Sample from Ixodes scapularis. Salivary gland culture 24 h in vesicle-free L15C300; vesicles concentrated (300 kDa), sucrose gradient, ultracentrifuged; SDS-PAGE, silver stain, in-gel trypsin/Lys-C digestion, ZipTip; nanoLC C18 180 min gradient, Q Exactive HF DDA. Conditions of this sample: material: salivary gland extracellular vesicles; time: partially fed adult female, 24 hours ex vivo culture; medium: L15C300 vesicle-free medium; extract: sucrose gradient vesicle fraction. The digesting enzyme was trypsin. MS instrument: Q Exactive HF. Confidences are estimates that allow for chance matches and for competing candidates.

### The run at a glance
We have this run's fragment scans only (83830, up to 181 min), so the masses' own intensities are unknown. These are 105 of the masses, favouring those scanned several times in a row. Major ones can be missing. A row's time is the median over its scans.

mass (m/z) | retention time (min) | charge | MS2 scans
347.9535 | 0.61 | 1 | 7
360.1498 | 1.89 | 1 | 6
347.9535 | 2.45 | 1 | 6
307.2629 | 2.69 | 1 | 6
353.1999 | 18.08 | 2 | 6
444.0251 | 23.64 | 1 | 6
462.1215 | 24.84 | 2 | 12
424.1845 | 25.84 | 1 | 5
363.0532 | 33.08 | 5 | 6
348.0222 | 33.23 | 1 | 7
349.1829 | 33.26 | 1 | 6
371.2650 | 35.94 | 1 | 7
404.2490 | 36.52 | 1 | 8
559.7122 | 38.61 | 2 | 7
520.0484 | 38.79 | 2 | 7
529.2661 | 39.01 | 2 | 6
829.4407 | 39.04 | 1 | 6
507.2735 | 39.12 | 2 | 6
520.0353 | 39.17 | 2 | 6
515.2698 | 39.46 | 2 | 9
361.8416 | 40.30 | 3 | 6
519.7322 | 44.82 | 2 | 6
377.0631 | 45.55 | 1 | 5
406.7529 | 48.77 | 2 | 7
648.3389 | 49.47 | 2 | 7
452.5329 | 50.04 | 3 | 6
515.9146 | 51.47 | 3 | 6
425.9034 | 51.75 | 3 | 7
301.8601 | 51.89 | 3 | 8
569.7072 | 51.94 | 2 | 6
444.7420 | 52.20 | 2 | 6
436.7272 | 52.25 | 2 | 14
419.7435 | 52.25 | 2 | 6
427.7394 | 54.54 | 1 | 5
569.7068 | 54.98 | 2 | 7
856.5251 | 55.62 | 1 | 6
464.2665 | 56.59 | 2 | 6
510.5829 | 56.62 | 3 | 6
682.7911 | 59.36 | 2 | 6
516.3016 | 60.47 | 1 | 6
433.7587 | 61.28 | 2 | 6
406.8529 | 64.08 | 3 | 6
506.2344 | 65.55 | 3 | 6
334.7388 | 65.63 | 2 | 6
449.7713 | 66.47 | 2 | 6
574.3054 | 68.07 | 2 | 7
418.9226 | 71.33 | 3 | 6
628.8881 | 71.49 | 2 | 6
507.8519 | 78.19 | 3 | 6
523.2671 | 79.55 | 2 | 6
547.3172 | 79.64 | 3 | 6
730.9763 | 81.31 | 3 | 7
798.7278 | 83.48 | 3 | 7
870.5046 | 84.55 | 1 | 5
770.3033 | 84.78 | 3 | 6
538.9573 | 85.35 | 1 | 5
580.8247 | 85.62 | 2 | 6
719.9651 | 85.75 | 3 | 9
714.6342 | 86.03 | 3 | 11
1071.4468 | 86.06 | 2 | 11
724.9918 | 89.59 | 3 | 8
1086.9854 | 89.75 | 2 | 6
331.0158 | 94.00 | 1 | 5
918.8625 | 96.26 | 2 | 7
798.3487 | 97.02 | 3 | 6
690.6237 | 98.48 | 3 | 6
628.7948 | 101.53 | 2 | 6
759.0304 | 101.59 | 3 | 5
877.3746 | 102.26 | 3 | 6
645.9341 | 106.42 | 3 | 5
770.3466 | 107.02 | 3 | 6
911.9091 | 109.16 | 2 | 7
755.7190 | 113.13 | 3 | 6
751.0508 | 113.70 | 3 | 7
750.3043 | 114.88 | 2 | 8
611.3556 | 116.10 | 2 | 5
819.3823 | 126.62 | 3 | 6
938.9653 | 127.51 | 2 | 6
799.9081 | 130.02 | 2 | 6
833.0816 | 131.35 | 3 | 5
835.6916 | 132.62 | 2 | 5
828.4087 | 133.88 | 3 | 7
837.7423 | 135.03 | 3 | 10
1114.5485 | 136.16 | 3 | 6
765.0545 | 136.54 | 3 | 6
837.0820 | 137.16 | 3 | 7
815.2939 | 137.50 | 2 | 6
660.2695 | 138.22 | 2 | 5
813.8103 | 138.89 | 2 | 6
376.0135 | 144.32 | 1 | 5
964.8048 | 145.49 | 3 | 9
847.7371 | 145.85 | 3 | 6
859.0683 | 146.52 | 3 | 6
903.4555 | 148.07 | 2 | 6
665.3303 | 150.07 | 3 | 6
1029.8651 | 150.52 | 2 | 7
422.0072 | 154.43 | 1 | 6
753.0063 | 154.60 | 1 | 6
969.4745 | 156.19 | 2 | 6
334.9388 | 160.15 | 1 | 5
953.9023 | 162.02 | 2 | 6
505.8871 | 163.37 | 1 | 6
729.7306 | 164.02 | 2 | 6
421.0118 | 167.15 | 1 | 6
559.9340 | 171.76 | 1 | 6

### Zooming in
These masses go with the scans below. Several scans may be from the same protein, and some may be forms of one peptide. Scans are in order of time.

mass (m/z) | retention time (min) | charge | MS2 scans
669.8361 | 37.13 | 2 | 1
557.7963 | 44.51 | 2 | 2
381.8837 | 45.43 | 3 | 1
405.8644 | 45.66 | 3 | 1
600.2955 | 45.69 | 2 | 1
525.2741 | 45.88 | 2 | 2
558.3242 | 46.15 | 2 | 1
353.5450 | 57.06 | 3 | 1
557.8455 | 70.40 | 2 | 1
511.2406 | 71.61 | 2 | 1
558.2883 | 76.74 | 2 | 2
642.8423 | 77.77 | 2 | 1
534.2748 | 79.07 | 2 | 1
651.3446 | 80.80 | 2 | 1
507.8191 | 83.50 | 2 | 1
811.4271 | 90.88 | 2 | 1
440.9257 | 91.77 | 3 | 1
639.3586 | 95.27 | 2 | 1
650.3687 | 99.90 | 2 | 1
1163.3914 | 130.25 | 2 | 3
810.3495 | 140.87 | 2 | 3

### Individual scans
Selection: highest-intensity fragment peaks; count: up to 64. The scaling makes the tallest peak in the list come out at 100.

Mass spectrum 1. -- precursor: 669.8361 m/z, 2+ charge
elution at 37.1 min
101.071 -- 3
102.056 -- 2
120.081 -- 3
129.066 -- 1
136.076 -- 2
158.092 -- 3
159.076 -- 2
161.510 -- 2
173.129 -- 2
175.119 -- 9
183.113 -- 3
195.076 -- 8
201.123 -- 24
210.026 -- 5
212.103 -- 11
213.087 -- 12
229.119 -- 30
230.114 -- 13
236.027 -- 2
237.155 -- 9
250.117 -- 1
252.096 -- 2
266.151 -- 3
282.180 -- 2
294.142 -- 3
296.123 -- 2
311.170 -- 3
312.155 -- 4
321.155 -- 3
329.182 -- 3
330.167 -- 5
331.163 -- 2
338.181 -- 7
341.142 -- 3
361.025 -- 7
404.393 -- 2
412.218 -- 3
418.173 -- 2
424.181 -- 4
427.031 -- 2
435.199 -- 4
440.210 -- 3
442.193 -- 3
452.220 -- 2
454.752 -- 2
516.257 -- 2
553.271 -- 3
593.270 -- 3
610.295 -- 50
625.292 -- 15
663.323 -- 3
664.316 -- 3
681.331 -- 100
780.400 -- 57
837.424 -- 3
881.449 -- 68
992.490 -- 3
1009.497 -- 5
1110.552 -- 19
Peaks accounted for: Imm-Q 101.07 | Imm-E 102.06 | internal AG 129.07 | Imm-Y 136.08 | y1-NH3 158.09 | internal GT 159.08 | y1 175.12 | a2 201.12 | internal TQ-H2O 212.10 | b2 229.12 | internal TQ 230.11 | internal QTV-H2O 311.17 | b3-H2O 312.16 | y2-NH3 321.16 | internal QTV 329.18 | b3 330.17 | internal TQT 331.16 | y2 338.18 | y3-NH3 435.20 | b4-H2O 440.21 | y3 452.22 | y4 553.27 | y5-NH3 593.27 | y5 610.30 | y6-H2O 663.32 | y6 681.33 | y7 780.40 | y8 881.45 | y9-NH3 992.49 | y9 1009.50 | y10 1110.55
Call: VETQTVAGTNYR, very strong
Source protein: Salivary cystatin-L2 (IscW_ISCW018602, B7PKZ1)

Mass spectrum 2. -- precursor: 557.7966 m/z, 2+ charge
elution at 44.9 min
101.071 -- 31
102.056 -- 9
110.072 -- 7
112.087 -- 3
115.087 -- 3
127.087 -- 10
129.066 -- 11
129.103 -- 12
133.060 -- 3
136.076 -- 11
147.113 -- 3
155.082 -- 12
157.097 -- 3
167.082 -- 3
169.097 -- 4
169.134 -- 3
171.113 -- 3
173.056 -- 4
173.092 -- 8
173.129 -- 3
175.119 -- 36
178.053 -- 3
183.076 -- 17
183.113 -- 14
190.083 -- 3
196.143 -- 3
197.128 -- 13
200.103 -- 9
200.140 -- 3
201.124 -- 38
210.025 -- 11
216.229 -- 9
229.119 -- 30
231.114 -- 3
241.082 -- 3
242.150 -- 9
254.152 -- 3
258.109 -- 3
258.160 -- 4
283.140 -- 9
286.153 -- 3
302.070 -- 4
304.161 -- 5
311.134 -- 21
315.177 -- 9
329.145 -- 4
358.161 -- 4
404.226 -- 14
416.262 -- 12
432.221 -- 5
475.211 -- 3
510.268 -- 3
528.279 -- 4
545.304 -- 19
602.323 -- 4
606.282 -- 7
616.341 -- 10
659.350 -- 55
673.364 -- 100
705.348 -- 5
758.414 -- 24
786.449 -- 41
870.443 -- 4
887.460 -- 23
Peaks accounted for: Imm-Q 101.07 | a1 102.06 | Imm-R-NH3 112.09 | a2 173.09 | y1 175.12 | b2-H2O 183.08 | internal IGA 242.15 | y2-H2O 286.15 | y2 304.16 | b3-H2O 311.13 | b3 329.15 | y3 432.22 | y4-NH3 528.28 | y4 545.30 | y5 616.34 | y6 673.36 | y7 786.45
Call: EAQIGALQER, very strong
Source protein: Putative golgin subfamily protein (A0A4D5RUD4)

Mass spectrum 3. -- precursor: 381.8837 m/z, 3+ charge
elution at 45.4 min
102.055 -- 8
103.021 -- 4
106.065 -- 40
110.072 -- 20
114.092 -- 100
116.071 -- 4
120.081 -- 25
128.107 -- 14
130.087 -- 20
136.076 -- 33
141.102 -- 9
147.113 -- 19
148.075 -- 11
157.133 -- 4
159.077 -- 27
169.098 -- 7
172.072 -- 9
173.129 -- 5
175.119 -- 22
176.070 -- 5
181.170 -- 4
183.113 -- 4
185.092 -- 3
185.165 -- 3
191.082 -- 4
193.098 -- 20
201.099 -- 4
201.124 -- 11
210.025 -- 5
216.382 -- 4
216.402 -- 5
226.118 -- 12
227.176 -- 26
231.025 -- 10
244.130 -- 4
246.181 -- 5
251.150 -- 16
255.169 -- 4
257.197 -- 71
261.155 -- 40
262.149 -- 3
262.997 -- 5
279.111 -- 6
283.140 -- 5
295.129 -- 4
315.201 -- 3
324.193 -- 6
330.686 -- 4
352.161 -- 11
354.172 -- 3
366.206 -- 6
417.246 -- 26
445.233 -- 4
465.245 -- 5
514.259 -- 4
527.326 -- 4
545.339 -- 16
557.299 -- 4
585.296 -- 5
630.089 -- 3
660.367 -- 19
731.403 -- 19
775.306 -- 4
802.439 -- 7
Peaks accounted for: a1 114.09 | y1-NH3 130.09 | y1 147.11 | a2 227.18 | y2 246.18 | b2 255.17 | b3-H2O 324.19 | y6^2 330.69 | y7^2 366.21 | y4 417.25 | y9^2 445.23 | y5 545.34 | y6 660.37 | y7 731.40 | y8 802.44
Call: [Acetyl]-VLSAADKGNVK, very strong

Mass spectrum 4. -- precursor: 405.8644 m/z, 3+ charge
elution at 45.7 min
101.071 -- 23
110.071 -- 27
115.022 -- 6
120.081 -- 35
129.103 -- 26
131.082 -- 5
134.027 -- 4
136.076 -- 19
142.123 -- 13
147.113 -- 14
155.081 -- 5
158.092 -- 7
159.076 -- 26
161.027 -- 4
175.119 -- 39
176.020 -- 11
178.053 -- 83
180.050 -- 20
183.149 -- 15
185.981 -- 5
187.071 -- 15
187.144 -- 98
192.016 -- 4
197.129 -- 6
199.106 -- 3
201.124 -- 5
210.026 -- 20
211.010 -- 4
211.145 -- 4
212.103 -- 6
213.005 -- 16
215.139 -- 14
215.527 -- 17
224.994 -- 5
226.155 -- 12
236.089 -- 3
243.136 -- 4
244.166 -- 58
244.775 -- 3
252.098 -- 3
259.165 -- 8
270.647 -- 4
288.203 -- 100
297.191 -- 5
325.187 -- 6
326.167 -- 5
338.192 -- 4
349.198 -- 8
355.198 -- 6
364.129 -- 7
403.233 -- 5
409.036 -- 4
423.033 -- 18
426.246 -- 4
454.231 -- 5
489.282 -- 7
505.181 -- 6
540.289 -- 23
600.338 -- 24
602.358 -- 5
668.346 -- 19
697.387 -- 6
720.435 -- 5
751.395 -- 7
Peaks accounted for: Imm-Q 101.07 | Imm-H 110.07 | y1-NH3 158.09 | y1 175.12 | a2 187.14 | b2-H2O 197.13 | b2 215.14 | y4^2 270.65 | y2 288.20 | y5-NH3^2 326.17 | y3 403.23 | y4 540.29 | y5 668.35
Call: TIDAM[Oxidation]QHDLR, very strong
Source protein: Tetraspanin (A0A4D5RKH4)

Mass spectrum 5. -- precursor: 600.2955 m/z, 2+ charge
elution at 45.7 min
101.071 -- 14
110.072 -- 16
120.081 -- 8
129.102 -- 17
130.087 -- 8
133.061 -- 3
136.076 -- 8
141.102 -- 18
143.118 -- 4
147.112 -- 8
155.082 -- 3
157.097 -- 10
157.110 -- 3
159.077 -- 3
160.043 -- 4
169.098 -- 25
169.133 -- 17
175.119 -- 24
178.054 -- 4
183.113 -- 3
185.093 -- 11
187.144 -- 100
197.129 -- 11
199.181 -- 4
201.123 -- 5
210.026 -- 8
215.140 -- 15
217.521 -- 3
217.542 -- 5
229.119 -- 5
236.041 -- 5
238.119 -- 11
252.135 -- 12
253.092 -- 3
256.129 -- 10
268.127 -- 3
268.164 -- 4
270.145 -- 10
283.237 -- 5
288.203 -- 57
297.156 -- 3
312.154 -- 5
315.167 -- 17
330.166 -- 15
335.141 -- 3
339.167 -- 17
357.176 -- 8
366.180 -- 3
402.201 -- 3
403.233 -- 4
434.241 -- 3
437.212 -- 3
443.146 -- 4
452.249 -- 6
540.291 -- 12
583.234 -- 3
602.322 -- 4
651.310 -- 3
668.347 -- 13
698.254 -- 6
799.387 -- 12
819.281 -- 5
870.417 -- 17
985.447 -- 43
Against scan 4, the neutral mass is about 15.99 Da lighter. Shared peaks include scan 4's b2, y1, y2, y3, y4 and y5.
Peaks accounted for: Imm-Q 101.07 | Imm-H 110.07 | y1-H2O 157.11 | y1 175.12 | a2 187.14 | b2-H2O 197.13 | internal ID-CO 201.12 | b2 215.14 | internal ID 229.12 | internal HD 253.09 | y2 288.20 | b3-H2O 312.15 | b3 330.17 | internal HDL 366.18 | y3 403.23 | y4 540.29 | y5 668.35 | y6 799.39 | y7 870.42 | y8 985.45
Call: TIDAMQHDLR, very strong
Source protein: Tetraspanin (A0A4D5RKH4)

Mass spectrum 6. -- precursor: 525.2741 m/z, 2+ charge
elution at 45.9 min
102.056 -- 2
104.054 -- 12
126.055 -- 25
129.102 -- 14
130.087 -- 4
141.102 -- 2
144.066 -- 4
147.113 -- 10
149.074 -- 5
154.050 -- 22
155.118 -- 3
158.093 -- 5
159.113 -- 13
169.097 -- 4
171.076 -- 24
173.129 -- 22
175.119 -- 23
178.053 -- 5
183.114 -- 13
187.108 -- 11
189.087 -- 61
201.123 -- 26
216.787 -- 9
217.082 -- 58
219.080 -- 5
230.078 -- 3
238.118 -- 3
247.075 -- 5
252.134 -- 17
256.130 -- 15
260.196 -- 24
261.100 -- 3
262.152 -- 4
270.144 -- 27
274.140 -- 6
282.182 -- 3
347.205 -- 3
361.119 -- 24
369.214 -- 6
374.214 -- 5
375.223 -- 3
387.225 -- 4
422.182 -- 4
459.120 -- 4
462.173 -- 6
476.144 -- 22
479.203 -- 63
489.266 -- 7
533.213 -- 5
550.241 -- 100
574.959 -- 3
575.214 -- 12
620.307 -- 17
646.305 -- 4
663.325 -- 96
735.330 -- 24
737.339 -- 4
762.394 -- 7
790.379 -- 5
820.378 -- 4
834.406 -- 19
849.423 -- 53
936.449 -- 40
Peaks accounted for: y1-NH3 158.09 | internal SV-CO 159.11 | internal SV-H2O 169.10 | a2 173.13 | y1 175.12 | b2-H2O 183.11 | internal SV 187.11 | b2 201.12 | internal SSV-H2O 256.13 | y2-NH3 261.10 | b3-H2O 270.14 | internal SSV 274.14 | b4-H2O 369.21 | b4 387.23 | y4 422.18 | y5-NH3 462.17 | y5 479.20 | y6-NH3 533.21 | y6 550.24 | y7 663.33 | y8 762.39 | y9 849.42 | y10 936.45
Call: ISSVLAGGSCR, strong
Source protein: Keratin, type I cytoskeletal 14 (KRT14, P02533, Homo sapiens) (or a close relative), a common contaminant

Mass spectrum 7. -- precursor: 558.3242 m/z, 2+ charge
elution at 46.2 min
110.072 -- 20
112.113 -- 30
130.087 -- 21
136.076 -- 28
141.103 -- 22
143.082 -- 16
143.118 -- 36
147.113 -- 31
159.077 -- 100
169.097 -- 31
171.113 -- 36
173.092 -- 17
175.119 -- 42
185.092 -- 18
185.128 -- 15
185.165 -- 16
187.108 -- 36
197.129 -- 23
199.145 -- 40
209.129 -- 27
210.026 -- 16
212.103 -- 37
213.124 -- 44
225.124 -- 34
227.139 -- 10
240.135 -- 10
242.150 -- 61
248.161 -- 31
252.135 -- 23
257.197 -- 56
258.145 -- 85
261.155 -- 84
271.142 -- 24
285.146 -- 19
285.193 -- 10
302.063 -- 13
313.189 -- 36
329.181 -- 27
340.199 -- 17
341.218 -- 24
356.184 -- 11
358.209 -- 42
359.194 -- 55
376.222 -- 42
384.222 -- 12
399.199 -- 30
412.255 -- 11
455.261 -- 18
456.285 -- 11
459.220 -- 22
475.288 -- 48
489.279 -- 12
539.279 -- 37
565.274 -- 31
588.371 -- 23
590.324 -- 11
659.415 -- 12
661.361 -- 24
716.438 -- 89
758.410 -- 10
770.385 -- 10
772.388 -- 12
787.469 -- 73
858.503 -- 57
Peaks accounted for: y1-NH3 130.09 | y1 147.11 | b2 159.08 | b3-H2O 240.14 | internal AVA 242.15 | y2 248.16 | b3 258.15 | internal AAGA 271.14 | internal AVAA 313.19 | b4 329.18 | internal LVQ 341.22 | y3-H2O 358.21 | y3-NH3 359.19 | y3 376.22 | internal ALVQ 412.26 | y4 475.29 | y5 588.37 | y6 659.42 | y7 716.44 | y8 787.47 | y9 858.50
Call: SAVAAGALVQTK, very strong
Source protein: Histone, putative (IscW_ISCW012234, B7QDV1)

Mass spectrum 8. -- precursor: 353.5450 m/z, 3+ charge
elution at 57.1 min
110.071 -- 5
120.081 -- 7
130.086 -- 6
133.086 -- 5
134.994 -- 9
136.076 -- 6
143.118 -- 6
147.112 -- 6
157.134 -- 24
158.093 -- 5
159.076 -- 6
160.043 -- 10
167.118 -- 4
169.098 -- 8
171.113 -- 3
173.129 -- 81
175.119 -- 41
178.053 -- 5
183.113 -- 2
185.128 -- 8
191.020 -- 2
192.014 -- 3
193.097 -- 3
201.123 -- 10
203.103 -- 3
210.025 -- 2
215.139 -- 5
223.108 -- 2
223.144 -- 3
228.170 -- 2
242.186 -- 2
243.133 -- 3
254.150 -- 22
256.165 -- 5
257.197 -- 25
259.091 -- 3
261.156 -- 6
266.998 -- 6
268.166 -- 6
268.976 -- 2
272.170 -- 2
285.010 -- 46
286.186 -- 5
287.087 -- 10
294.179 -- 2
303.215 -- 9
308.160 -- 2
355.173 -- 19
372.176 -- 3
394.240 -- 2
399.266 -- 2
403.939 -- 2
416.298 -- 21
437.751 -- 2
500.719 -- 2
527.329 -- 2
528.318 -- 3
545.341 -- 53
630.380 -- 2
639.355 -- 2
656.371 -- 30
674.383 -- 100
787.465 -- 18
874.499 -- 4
Peaks accounted for: y1-NH3 130.09 | y1 147.11 | a2 157.13 | internal AS 159.08 | b2-H2O 167.12 | internal SL-CO 173.13 | internal SL-H2O 183.11 | b2 185.13 | internal SL 201.12 | internal LE-CO 215.14 | y2-H2O 242.19 | internal LE 243.13 | b3-H2O 254.15 | internal EE 259.09 | internal LEE 372.18 | y6^2 394.24 | y3 416.30 | y7^2 437.75 | y4-H2O 527.33 | y4-NH3 528.32 | y4 545.34 | y5-H2O 656.37 | y5 674.38 | y6 787.47 | y7 874.50
Call: IASLEERLK, very strong
Source protein: Putative dynactin subunit (A0A4D5RHW5)

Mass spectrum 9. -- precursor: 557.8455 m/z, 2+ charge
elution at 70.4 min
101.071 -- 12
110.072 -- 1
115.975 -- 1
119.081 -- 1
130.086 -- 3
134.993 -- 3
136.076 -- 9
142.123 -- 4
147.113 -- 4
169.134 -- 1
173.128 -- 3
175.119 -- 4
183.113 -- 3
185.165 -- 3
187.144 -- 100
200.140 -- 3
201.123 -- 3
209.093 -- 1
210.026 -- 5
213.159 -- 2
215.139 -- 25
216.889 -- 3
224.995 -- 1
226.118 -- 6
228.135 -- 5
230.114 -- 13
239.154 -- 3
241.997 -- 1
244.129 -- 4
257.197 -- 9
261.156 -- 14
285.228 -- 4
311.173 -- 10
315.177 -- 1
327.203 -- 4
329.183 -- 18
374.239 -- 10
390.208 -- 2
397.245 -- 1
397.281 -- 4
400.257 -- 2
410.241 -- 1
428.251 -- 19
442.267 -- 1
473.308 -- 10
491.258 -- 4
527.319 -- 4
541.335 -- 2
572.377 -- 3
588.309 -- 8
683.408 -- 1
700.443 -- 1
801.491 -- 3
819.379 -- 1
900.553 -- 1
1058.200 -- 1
Peaks accounted for: Imm-Q 101.07 | y1-NH3 130.09 | y1 147.11 | internal VT-CO 173.13 | internal VT-H2O 183.11 | internal IV-CO 185.17 | a2 187.14 | internal QV-CO 200.14 | internal VT 201.12 | internal IV 213.16 | b2 215.14 | internal QV 228.14 | internal TQ 230.11 | y2-NH3 244.13 | y2 261.16 | internal VTQ-H2O 311.17 | internal QVV 327.20 | internal VTQ 329.18 | y3 374.24 | b4-H2O 397.25 | internal VTQV 428.25 | y8-NH3^2 442.27 | y4 473.31 | y5 572.38 | y6-NH3 683.41 | y6 700.44 | y7 801.49 | y8 900.55
Call: TIVTQVVINK, very strong
Source protein: Putative conserved secreted protein (A0A4D5S6S4)

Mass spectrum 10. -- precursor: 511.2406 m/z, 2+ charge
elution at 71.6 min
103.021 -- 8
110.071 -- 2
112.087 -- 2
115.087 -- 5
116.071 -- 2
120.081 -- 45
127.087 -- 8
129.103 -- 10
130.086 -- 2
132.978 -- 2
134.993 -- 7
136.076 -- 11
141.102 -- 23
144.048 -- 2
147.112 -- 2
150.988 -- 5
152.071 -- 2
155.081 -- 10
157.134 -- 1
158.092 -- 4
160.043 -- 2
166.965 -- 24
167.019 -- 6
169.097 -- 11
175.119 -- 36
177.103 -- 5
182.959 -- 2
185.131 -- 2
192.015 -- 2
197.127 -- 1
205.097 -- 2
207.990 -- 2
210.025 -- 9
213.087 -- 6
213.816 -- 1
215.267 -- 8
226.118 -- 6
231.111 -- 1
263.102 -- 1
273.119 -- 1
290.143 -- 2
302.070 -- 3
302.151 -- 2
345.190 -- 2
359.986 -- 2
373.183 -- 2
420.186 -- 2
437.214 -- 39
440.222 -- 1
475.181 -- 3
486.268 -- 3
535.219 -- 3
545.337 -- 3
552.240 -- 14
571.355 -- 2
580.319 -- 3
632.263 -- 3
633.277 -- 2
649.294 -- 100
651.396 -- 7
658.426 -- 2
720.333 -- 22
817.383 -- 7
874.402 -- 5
Peaks accounted for: Imm-R-NH3 112.09 | Imm-F 120.08 | internal GP-CO 127.09 | internal PA-CO 141.10 | internal GP 155.08 | y1-NH3 158.09 | internal PA 169.10 | y1 175.12 | a2 177.10 | b2 205.10 | internal PD 213.09 | internal GPA 226.12 | internal DF 263.10 | y2-NH3 273.12 | y2 290.14 | b3 302.15 | a4 345.19 | b4 373.18 | y3-NH3 420.19 | y3 437.21 | internal PDFD 475.18 | y4-NH3 535.22 | y4 552.24 | y5-NH3 632.26 | y5 649.29 | y6 720.33 | y7 817.38 | y8 874.40
Call: FGPAPDFDR, very strong
Source protein: glutathione transferase (A0A4D5S3A4)

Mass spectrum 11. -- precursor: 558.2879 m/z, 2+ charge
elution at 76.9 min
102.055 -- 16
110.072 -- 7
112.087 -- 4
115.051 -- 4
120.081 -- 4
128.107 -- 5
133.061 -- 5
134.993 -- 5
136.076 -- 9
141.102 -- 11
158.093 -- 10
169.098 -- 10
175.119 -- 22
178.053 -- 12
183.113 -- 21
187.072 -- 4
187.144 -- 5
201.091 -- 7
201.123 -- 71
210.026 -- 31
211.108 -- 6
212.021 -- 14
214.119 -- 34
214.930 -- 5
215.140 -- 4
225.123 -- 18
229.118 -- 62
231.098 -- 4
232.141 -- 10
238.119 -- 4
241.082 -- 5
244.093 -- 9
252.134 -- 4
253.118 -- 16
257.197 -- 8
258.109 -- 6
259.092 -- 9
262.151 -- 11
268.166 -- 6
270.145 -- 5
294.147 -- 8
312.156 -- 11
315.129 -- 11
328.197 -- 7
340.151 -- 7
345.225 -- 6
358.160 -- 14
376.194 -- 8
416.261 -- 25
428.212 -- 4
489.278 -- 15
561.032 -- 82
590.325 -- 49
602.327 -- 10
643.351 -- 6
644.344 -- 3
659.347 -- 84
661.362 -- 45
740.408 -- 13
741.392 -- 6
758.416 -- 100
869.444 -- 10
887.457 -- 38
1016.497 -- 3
Peaks accounted for: none
Call: no peptide assigned

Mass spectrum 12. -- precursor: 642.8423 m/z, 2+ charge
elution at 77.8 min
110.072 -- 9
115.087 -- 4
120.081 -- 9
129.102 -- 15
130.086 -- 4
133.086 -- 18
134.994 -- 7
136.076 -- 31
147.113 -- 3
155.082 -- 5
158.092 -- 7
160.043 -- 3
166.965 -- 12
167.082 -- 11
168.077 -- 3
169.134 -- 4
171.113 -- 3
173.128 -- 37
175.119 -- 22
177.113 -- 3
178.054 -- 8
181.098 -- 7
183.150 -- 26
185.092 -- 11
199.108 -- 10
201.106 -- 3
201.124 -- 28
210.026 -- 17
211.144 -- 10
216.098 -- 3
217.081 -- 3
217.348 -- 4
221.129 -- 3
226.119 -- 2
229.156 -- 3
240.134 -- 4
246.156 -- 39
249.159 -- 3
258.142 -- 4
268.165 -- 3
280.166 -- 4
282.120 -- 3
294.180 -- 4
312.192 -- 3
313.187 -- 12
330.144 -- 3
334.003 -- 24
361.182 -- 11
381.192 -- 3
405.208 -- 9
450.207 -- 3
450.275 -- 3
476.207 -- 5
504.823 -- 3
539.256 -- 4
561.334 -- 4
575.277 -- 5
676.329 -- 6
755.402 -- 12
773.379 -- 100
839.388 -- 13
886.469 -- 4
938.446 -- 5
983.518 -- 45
Peaks accounted for: y1-NH3 158.09 | internal TP-CO 171.11 | a2 173.13 | y1 175.12 | internal TP-H2O 181.10 | internal PL-CO 183.15 | internal TP 199.11 | b2 201.12 | internal PL 211.14 | y2 246.16 | internal LTP-H2O 294.18 | internal LTP 312.19 | y3 361.18 | y4 476.21 | y5 575.28 | y6 676.33 | y7 773.38 | y8 886.47 | y9 983.52
Call: SLTPLPTVDDAR, very strong
Source protein: Uncharacterized protein (IscW_ISCW023167, B7QH80)

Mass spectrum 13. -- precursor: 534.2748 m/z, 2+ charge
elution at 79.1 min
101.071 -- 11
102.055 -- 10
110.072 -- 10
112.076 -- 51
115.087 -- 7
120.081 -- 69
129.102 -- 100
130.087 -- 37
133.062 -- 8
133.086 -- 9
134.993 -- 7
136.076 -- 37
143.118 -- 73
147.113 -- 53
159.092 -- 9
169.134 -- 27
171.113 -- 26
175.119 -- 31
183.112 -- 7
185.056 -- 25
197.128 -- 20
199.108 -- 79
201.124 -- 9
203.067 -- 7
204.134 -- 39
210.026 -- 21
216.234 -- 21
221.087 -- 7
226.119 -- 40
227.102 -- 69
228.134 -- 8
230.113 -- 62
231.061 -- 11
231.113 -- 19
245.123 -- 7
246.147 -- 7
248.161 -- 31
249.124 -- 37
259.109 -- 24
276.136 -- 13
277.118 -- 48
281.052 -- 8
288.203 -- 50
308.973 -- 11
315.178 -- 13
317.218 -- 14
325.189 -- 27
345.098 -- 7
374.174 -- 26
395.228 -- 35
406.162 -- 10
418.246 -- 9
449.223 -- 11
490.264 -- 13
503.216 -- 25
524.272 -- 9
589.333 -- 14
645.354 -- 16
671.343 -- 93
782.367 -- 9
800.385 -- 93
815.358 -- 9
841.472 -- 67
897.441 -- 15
Peaks accounted for: Imm-E 102.06 | Imm-F 120.08 | y1-H2O 129.10 | y1-NH3 130.09 | a2 143.12 | y1 147.11 | b2 171.11 | y2 248.16 | internal PEF 374.17 | y3 395.23 | internal EFE 406.16 | y7^2 449.22 | internal PEFE 503.22 | y4 524.27 | y5 671.34 | y6-H2O 782.37 | y6 800.39 | y7 897.44
Call: VAPEFEFTK, very strong
Source protein: Serine protease, putative (IscW_ISCW010562, B7Q4H1)

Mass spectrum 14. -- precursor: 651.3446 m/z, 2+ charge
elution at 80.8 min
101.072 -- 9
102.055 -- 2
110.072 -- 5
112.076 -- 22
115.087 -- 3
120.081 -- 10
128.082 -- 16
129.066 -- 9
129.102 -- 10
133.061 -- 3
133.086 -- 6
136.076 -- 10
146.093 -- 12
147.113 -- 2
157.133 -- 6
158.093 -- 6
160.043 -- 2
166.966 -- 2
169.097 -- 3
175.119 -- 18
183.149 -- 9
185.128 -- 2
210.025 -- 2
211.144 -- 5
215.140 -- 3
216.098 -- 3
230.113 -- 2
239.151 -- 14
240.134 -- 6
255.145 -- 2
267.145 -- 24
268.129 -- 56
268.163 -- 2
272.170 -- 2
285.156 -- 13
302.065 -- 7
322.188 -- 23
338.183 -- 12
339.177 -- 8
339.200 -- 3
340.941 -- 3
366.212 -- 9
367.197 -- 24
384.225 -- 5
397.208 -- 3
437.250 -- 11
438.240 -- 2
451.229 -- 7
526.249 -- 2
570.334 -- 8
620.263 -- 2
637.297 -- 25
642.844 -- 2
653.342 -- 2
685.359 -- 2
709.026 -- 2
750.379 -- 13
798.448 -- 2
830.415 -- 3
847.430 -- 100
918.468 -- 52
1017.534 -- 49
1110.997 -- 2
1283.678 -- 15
Peaks accounted for: a1 101.07 | Imm-E 102.06 | Imm-F 120.08 | y1-NH3 158.09 | internal AP 169.10 | y1 175.12 | internal PL-CO 183.15 | internal PL 211.14 | b2-H2O 267.15 | b2-NH3 268.13 | b2 285.16 | y2 322.19 | internal APLG 339.20 | b3-H2O 366.21 | b3-NH3 367.20 | b3 384.23 | internal PLGE 397.21 | b4-H2O 437.25 | b4-NH3 438.24 | y3 451.23 | internal PLGEE 526.25 | y5-NH3 620.26 | y5 637.30 | y6 750.38 | y7 847.43 | y8 918.47 | y9 1017.53
Call: QK[Formyl]VAPLGEEFR, strong

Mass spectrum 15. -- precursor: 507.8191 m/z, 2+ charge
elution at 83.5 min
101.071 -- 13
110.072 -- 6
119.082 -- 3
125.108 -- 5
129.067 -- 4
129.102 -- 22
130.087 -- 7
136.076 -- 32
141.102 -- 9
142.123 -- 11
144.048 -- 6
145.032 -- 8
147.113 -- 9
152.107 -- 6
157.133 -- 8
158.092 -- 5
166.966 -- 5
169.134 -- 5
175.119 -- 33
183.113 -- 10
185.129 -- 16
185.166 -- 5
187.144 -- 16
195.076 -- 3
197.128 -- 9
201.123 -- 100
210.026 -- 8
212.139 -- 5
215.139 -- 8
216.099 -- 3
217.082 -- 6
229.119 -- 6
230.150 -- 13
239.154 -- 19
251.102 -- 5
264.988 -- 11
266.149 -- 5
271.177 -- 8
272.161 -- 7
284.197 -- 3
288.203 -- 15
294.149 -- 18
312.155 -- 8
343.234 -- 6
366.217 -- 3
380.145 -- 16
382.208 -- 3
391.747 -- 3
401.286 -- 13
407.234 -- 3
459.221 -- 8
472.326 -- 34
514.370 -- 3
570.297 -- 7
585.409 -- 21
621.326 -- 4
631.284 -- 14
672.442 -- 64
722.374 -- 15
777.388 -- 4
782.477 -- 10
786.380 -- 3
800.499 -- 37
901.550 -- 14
Peaks accounted for: Imm-Q 101.07 | y1-NH3 158.09 | y1 175.12 | a2 187.14 | b2-H2O 197.13 | b2 215.14 | y2-NH3 271.18 | internal SLA 272.16 | y2 288.20 | y7-H2O^2 391.75 | y3 401.29 | y4 472.33 | y5 585.41 | y6 672.44 | y7 800.50 | y8 901.55
Call: LTQSLAILR, strong
Source protein: glutathione transferase (A0A4D5S3A4)

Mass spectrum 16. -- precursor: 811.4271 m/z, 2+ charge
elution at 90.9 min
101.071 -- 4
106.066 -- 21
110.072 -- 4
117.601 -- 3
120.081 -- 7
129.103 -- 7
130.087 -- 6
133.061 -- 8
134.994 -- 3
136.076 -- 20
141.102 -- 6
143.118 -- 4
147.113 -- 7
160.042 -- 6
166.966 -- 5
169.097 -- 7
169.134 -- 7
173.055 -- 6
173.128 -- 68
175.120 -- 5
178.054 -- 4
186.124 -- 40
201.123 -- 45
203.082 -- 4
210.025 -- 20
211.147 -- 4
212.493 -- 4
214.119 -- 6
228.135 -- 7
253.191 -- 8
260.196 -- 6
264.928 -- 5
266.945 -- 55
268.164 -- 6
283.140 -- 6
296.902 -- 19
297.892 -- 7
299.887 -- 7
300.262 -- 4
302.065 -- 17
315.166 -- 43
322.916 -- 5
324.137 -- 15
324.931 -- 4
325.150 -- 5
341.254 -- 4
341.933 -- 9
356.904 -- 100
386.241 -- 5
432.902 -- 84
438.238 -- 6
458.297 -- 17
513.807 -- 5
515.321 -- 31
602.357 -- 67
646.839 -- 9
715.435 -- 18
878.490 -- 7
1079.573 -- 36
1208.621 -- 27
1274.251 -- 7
Peaks accounted for: y1-H2O 129.10 | y1-NH3 130.09 | Imm-Y 136.08 | y1 147.11 | a2 173.13 | internal NV-CO 186.12 | b2 201.12 | internal NV 214.12 | internal LN 228.14 | y2 260.20 | b3 315.17 | y4 458.30 | y5 515.32 | y7 715.44 | y8 878.49 | y10 1079.57 | y11 1208.62
Call: SLNVESNYISGPTLK, very strong
Source protein: Putative tropomodulin and leiomodulin (A0A4D5RZR5)

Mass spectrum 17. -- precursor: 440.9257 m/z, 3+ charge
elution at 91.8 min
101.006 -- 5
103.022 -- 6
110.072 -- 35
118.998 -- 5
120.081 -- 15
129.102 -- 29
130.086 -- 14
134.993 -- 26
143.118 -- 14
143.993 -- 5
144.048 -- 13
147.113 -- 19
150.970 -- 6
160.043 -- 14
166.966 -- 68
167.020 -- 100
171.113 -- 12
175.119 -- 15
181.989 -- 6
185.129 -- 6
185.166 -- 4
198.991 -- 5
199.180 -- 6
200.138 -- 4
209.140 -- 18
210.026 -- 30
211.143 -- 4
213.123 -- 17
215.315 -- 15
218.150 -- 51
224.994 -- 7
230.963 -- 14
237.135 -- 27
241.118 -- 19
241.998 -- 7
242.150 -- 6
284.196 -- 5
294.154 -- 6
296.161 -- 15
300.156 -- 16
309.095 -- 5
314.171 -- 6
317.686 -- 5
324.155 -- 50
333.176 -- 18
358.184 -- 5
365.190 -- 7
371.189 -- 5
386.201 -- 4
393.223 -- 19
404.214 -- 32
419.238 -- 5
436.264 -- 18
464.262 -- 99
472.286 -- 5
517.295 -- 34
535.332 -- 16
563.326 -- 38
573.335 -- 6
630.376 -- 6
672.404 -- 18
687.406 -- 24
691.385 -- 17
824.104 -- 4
Peaks accounted for: Imm-H 110.07 | y1-H2O 129.10 | y1-NH3 130.09 | internal VA-CO 143.12 | y1 147.11 | internal VA 171.11 | internal LA 185.13 | y2-H2O 200.14 | a2 209.14 | y2 218.15 | b2 237.14 | internal AVA 242.15 | internal GLL 284.20 | b3 294.15 | internal LAD 300.16 | b7^2 317.69 | y3 333.18 | internal LADA 371.19 | y4-H2O 386.20 | b4 393.22 | y4 404.21 | a5 436.26 | b5 464.26 | y5 517.30 | a6 535.33 | b6 563.33 | y6 630.38 | y7 687.41 | b8 691.39
Call: HVGVAVAGLLADAK, very strong
Source protein: Proteasome subunit alpha type (8053959, B7PNN1)

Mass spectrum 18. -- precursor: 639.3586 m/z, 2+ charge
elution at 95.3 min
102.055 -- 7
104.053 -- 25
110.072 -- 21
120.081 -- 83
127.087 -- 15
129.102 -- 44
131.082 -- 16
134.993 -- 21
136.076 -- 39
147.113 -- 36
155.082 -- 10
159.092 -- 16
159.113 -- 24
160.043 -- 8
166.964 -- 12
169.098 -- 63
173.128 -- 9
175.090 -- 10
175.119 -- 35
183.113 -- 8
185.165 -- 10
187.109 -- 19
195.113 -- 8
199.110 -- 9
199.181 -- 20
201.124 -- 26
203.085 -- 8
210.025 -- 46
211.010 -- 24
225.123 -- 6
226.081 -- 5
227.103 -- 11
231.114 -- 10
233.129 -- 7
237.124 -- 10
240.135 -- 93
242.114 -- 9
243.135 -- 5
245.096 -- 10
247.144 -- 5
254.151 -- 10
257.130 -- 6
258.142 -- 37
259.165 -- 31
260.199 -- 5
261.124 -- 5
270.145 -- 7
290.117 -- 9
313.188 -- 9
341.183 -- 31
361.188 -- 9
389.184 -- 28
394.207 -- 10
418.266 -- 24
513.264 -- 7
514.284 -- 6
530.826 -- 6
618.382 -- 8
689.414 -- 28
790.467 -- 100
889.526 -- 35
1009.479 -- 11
Peaks accounted for: Imm-M 104.05 | y1-H2O 129.10 | y1 147.11 | a2 159.11 | b2-H2O 169.10 | internal VT-CO 173.13 | internal AM-CO 175.09 | internal VT-H2O 183.11 | b2 187.11 | internal VT 201.12 | internal AM 203.09 | internal MV 231.11 | b3-H2O 240.14 | b3 258.14 | y2 260.20 | internal SAM 290.12 | a4 361.19 | b4 389.18 | y4 418.27 | y6 618.38 | y7 689.41 | y8 790.47 | y9 889.53
Call: VSAMVTASISALK, very strong
Source protein: Histone, putative (IscW_ISCW012234, B7QDV1)

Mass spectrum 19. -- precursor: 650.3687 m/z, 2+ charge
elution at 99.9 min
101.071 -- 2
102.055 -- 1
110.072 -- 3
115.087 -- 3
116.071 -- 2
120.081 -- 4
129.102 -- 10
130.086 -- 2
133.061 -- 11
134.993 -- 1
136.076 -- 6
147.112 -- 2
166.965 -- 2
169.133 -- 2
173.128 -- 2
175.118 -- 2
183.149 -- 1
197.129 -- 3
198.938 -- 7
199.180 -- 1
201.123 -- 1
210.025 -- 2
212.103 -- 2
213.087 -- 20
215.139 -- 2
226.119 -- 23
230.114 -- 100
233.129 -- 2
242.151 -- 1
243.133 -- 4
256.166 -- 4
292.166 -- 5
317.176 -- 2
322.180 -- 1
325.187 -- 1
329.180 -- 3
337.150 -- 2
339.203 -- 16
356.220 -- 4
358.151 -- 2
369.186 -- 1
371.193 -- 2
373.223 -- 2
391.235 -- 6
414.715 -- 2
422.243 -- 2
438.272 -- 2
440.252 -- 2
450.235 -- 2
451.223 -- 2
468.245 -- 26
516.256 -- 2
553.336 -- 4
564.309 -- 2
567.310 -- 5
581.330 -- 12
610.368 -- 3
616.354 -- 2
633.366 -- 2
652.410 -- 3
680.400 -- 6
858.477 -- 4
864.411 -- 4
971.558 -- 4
Peaks accounted for: Imm-Q 101.07 | Imm-E 102.06 | y1 133.06 | Imm-Y 136.08 | internal VP-CO 169.13 | internal VP 197.13 | y2-H2O 212.10 | y2-NH3 213.09 | internal LE-CO 215.14 | internal PQ 226.12 | y2 230.11 | internal QL 242.15 | internal LE 243.13 | b2 292.17 | internal VPQ 325.19 | y3 329.18 | internal PQL 339.20 | internal LEI 356.22 | internal QLE 371.19 | b3-H2O 373.22 | b3 391.24 | internal VPQL 438.27 | internal PQLE 468.25 | internal PQLEI 581.33 | internal PQLEIV 680.40 | b7 858.48 | b8 971.56
Call: YKVPQLEIVPN, very strong

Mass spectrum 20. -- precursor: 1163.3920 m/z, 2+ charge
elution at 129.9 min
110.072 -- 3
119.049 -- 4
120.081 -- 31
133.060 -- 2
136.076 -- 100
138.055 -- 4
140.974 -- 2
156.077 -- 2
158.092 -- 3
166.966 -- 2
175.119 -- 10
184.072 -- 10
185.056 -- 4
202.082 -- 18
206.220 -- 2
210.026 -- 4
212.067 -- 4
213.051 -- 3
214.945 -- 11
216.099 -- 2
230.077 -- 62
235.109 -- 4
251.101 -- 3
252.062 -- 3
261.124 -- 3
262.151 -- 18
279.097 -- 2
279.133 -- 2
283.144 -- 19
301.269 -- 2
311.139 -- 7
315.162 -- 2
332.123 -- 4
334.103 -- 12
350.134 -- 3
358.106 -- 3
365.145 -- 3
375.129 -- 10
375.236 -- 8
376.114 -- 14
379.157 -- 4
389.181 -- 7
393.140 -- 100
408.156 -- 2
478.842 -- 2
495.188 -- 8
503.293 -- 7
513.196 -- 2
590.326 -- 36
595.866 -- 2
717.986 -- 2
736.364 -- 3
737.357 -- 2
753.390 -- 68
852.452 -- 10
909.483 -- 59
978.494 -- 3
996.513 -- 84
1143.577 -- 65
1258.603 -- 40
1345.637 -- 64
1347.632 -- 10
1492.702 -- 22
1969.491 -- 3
Peaks accounted for: none
Call: none found

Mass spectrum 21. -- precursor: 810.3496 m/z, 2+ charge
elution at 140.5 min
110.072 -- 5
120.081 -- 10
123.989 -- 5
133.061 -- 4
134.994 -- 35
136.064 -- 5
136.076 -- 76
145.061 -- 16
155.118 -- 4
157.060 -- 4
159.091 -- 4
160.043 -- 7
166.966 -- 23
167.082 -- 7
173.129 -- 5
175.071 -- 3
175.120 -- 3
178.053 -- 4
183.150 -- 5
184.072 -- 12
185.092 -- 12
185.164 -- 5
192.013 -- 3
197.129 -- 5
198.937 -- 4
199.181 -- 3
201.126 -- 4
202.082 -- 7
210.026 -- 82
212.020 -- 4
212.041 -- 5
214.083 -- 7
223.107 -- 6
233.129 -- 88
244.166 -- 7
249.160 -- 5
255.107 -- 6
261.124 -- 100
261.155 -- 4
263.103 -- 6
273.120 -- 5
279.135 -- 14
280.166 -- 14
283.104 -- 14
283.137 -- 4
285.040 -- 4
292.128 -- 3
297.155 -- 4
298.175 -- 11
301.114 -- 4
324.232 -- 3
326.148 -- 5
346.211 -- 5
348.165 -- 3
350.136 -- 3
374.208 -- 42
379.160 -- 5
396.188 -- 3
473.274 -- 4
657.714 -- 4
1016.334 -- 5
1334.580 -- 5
Peaks accounted for: none
Call: unknown

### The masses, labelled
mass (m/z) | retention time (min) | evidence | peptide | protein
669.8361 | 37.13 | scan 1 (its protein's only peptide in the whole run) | VETQTVAGTNYR | IscW_ISCW018602 (rests on one peptide)
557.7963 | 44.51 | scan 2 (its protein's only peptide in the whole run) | EAQIGALQER | Putative golgin subfamily protein (A0A4D5RUD4) (rests on one peptide)
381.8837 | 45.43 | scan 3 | [Acetyl]-VLSAADKGNVK | -
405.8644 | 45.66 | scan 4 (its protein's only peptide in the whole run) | TIDAM[Oxidation]QHDLR | Tetraspanin (A0A4D5RKH4) (rests on one peptide)
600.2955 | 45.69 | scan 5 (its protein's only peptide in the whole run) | TIDAMQHDLR | Tetraspanin (A0A4D5RKH4) (rests on one peptide)
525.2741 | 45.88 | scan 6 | ISSVLAGGSCR | KRT14 of Homo sapiens (or a close relative), a contaminant
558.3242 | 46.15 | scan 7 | SAVAAGALVQTK | Histone, putative (B7QDV1)
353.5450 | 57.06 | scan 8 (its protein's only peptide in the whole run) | IASLEERLK | Putative dynactin subunit (A0A4D5RHW5) (rests on one peptide)
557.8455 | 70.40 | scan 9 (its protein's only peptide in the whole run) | TIVTQVVINK | Putative conserved secreted protein (A0A4D5S6S4) (rests on one peptide)
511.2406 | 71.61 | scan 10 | FGPAPDFDR | glutathione transferase (A0A4D5S3A4)
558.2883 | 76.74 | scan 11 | no label | -
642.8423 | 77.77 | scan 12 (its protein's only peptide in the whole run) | SLTPLPTVDDAR | Uncharacterized protein (B7QH80) (rests on one peptide)
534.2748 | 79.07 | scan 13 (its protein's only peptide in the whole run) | VAPEFEFTK | Serine protease, putative (B7Q4H1) (rests on one peptide)
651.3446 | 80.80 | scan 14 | QK[Formyl]VAPLGEEFR | -
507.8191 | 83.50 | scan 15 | LTQSLAILR | glutathione transferase (A0A4D5S3A4)
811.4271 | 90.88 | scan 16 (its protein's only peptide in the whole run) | SLNVESNYISGPTLK | Putative tropomodulin and leiomodulin (A0A4D5RZR5) (rests on one peptide)
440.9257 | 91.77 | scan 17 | HVGVAVAGLLADAK | Proteasome subunit alpha type (B7PNN1)
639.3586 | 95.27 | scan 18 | VSAMVTASISALK | Histone, putative (B7QDV1)
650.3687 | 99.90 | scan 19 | YKVPQLEIVPN | -
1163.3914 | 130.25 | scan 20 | no label | -
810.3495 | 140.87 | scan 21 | no label | -

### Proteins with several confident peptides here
- Scans 7 and 18: 2 peptides of Histone, putative (IscW_ISCW012234, B7QDV1). These scans cover residues 41-53 and 88-99 of its 237 residues.
- Scans 10 and 15: 2 peptides of glutathione transferase (A0A4D5S3A4). These scans cover residues 101-109 and 136-144 of its 287 residues.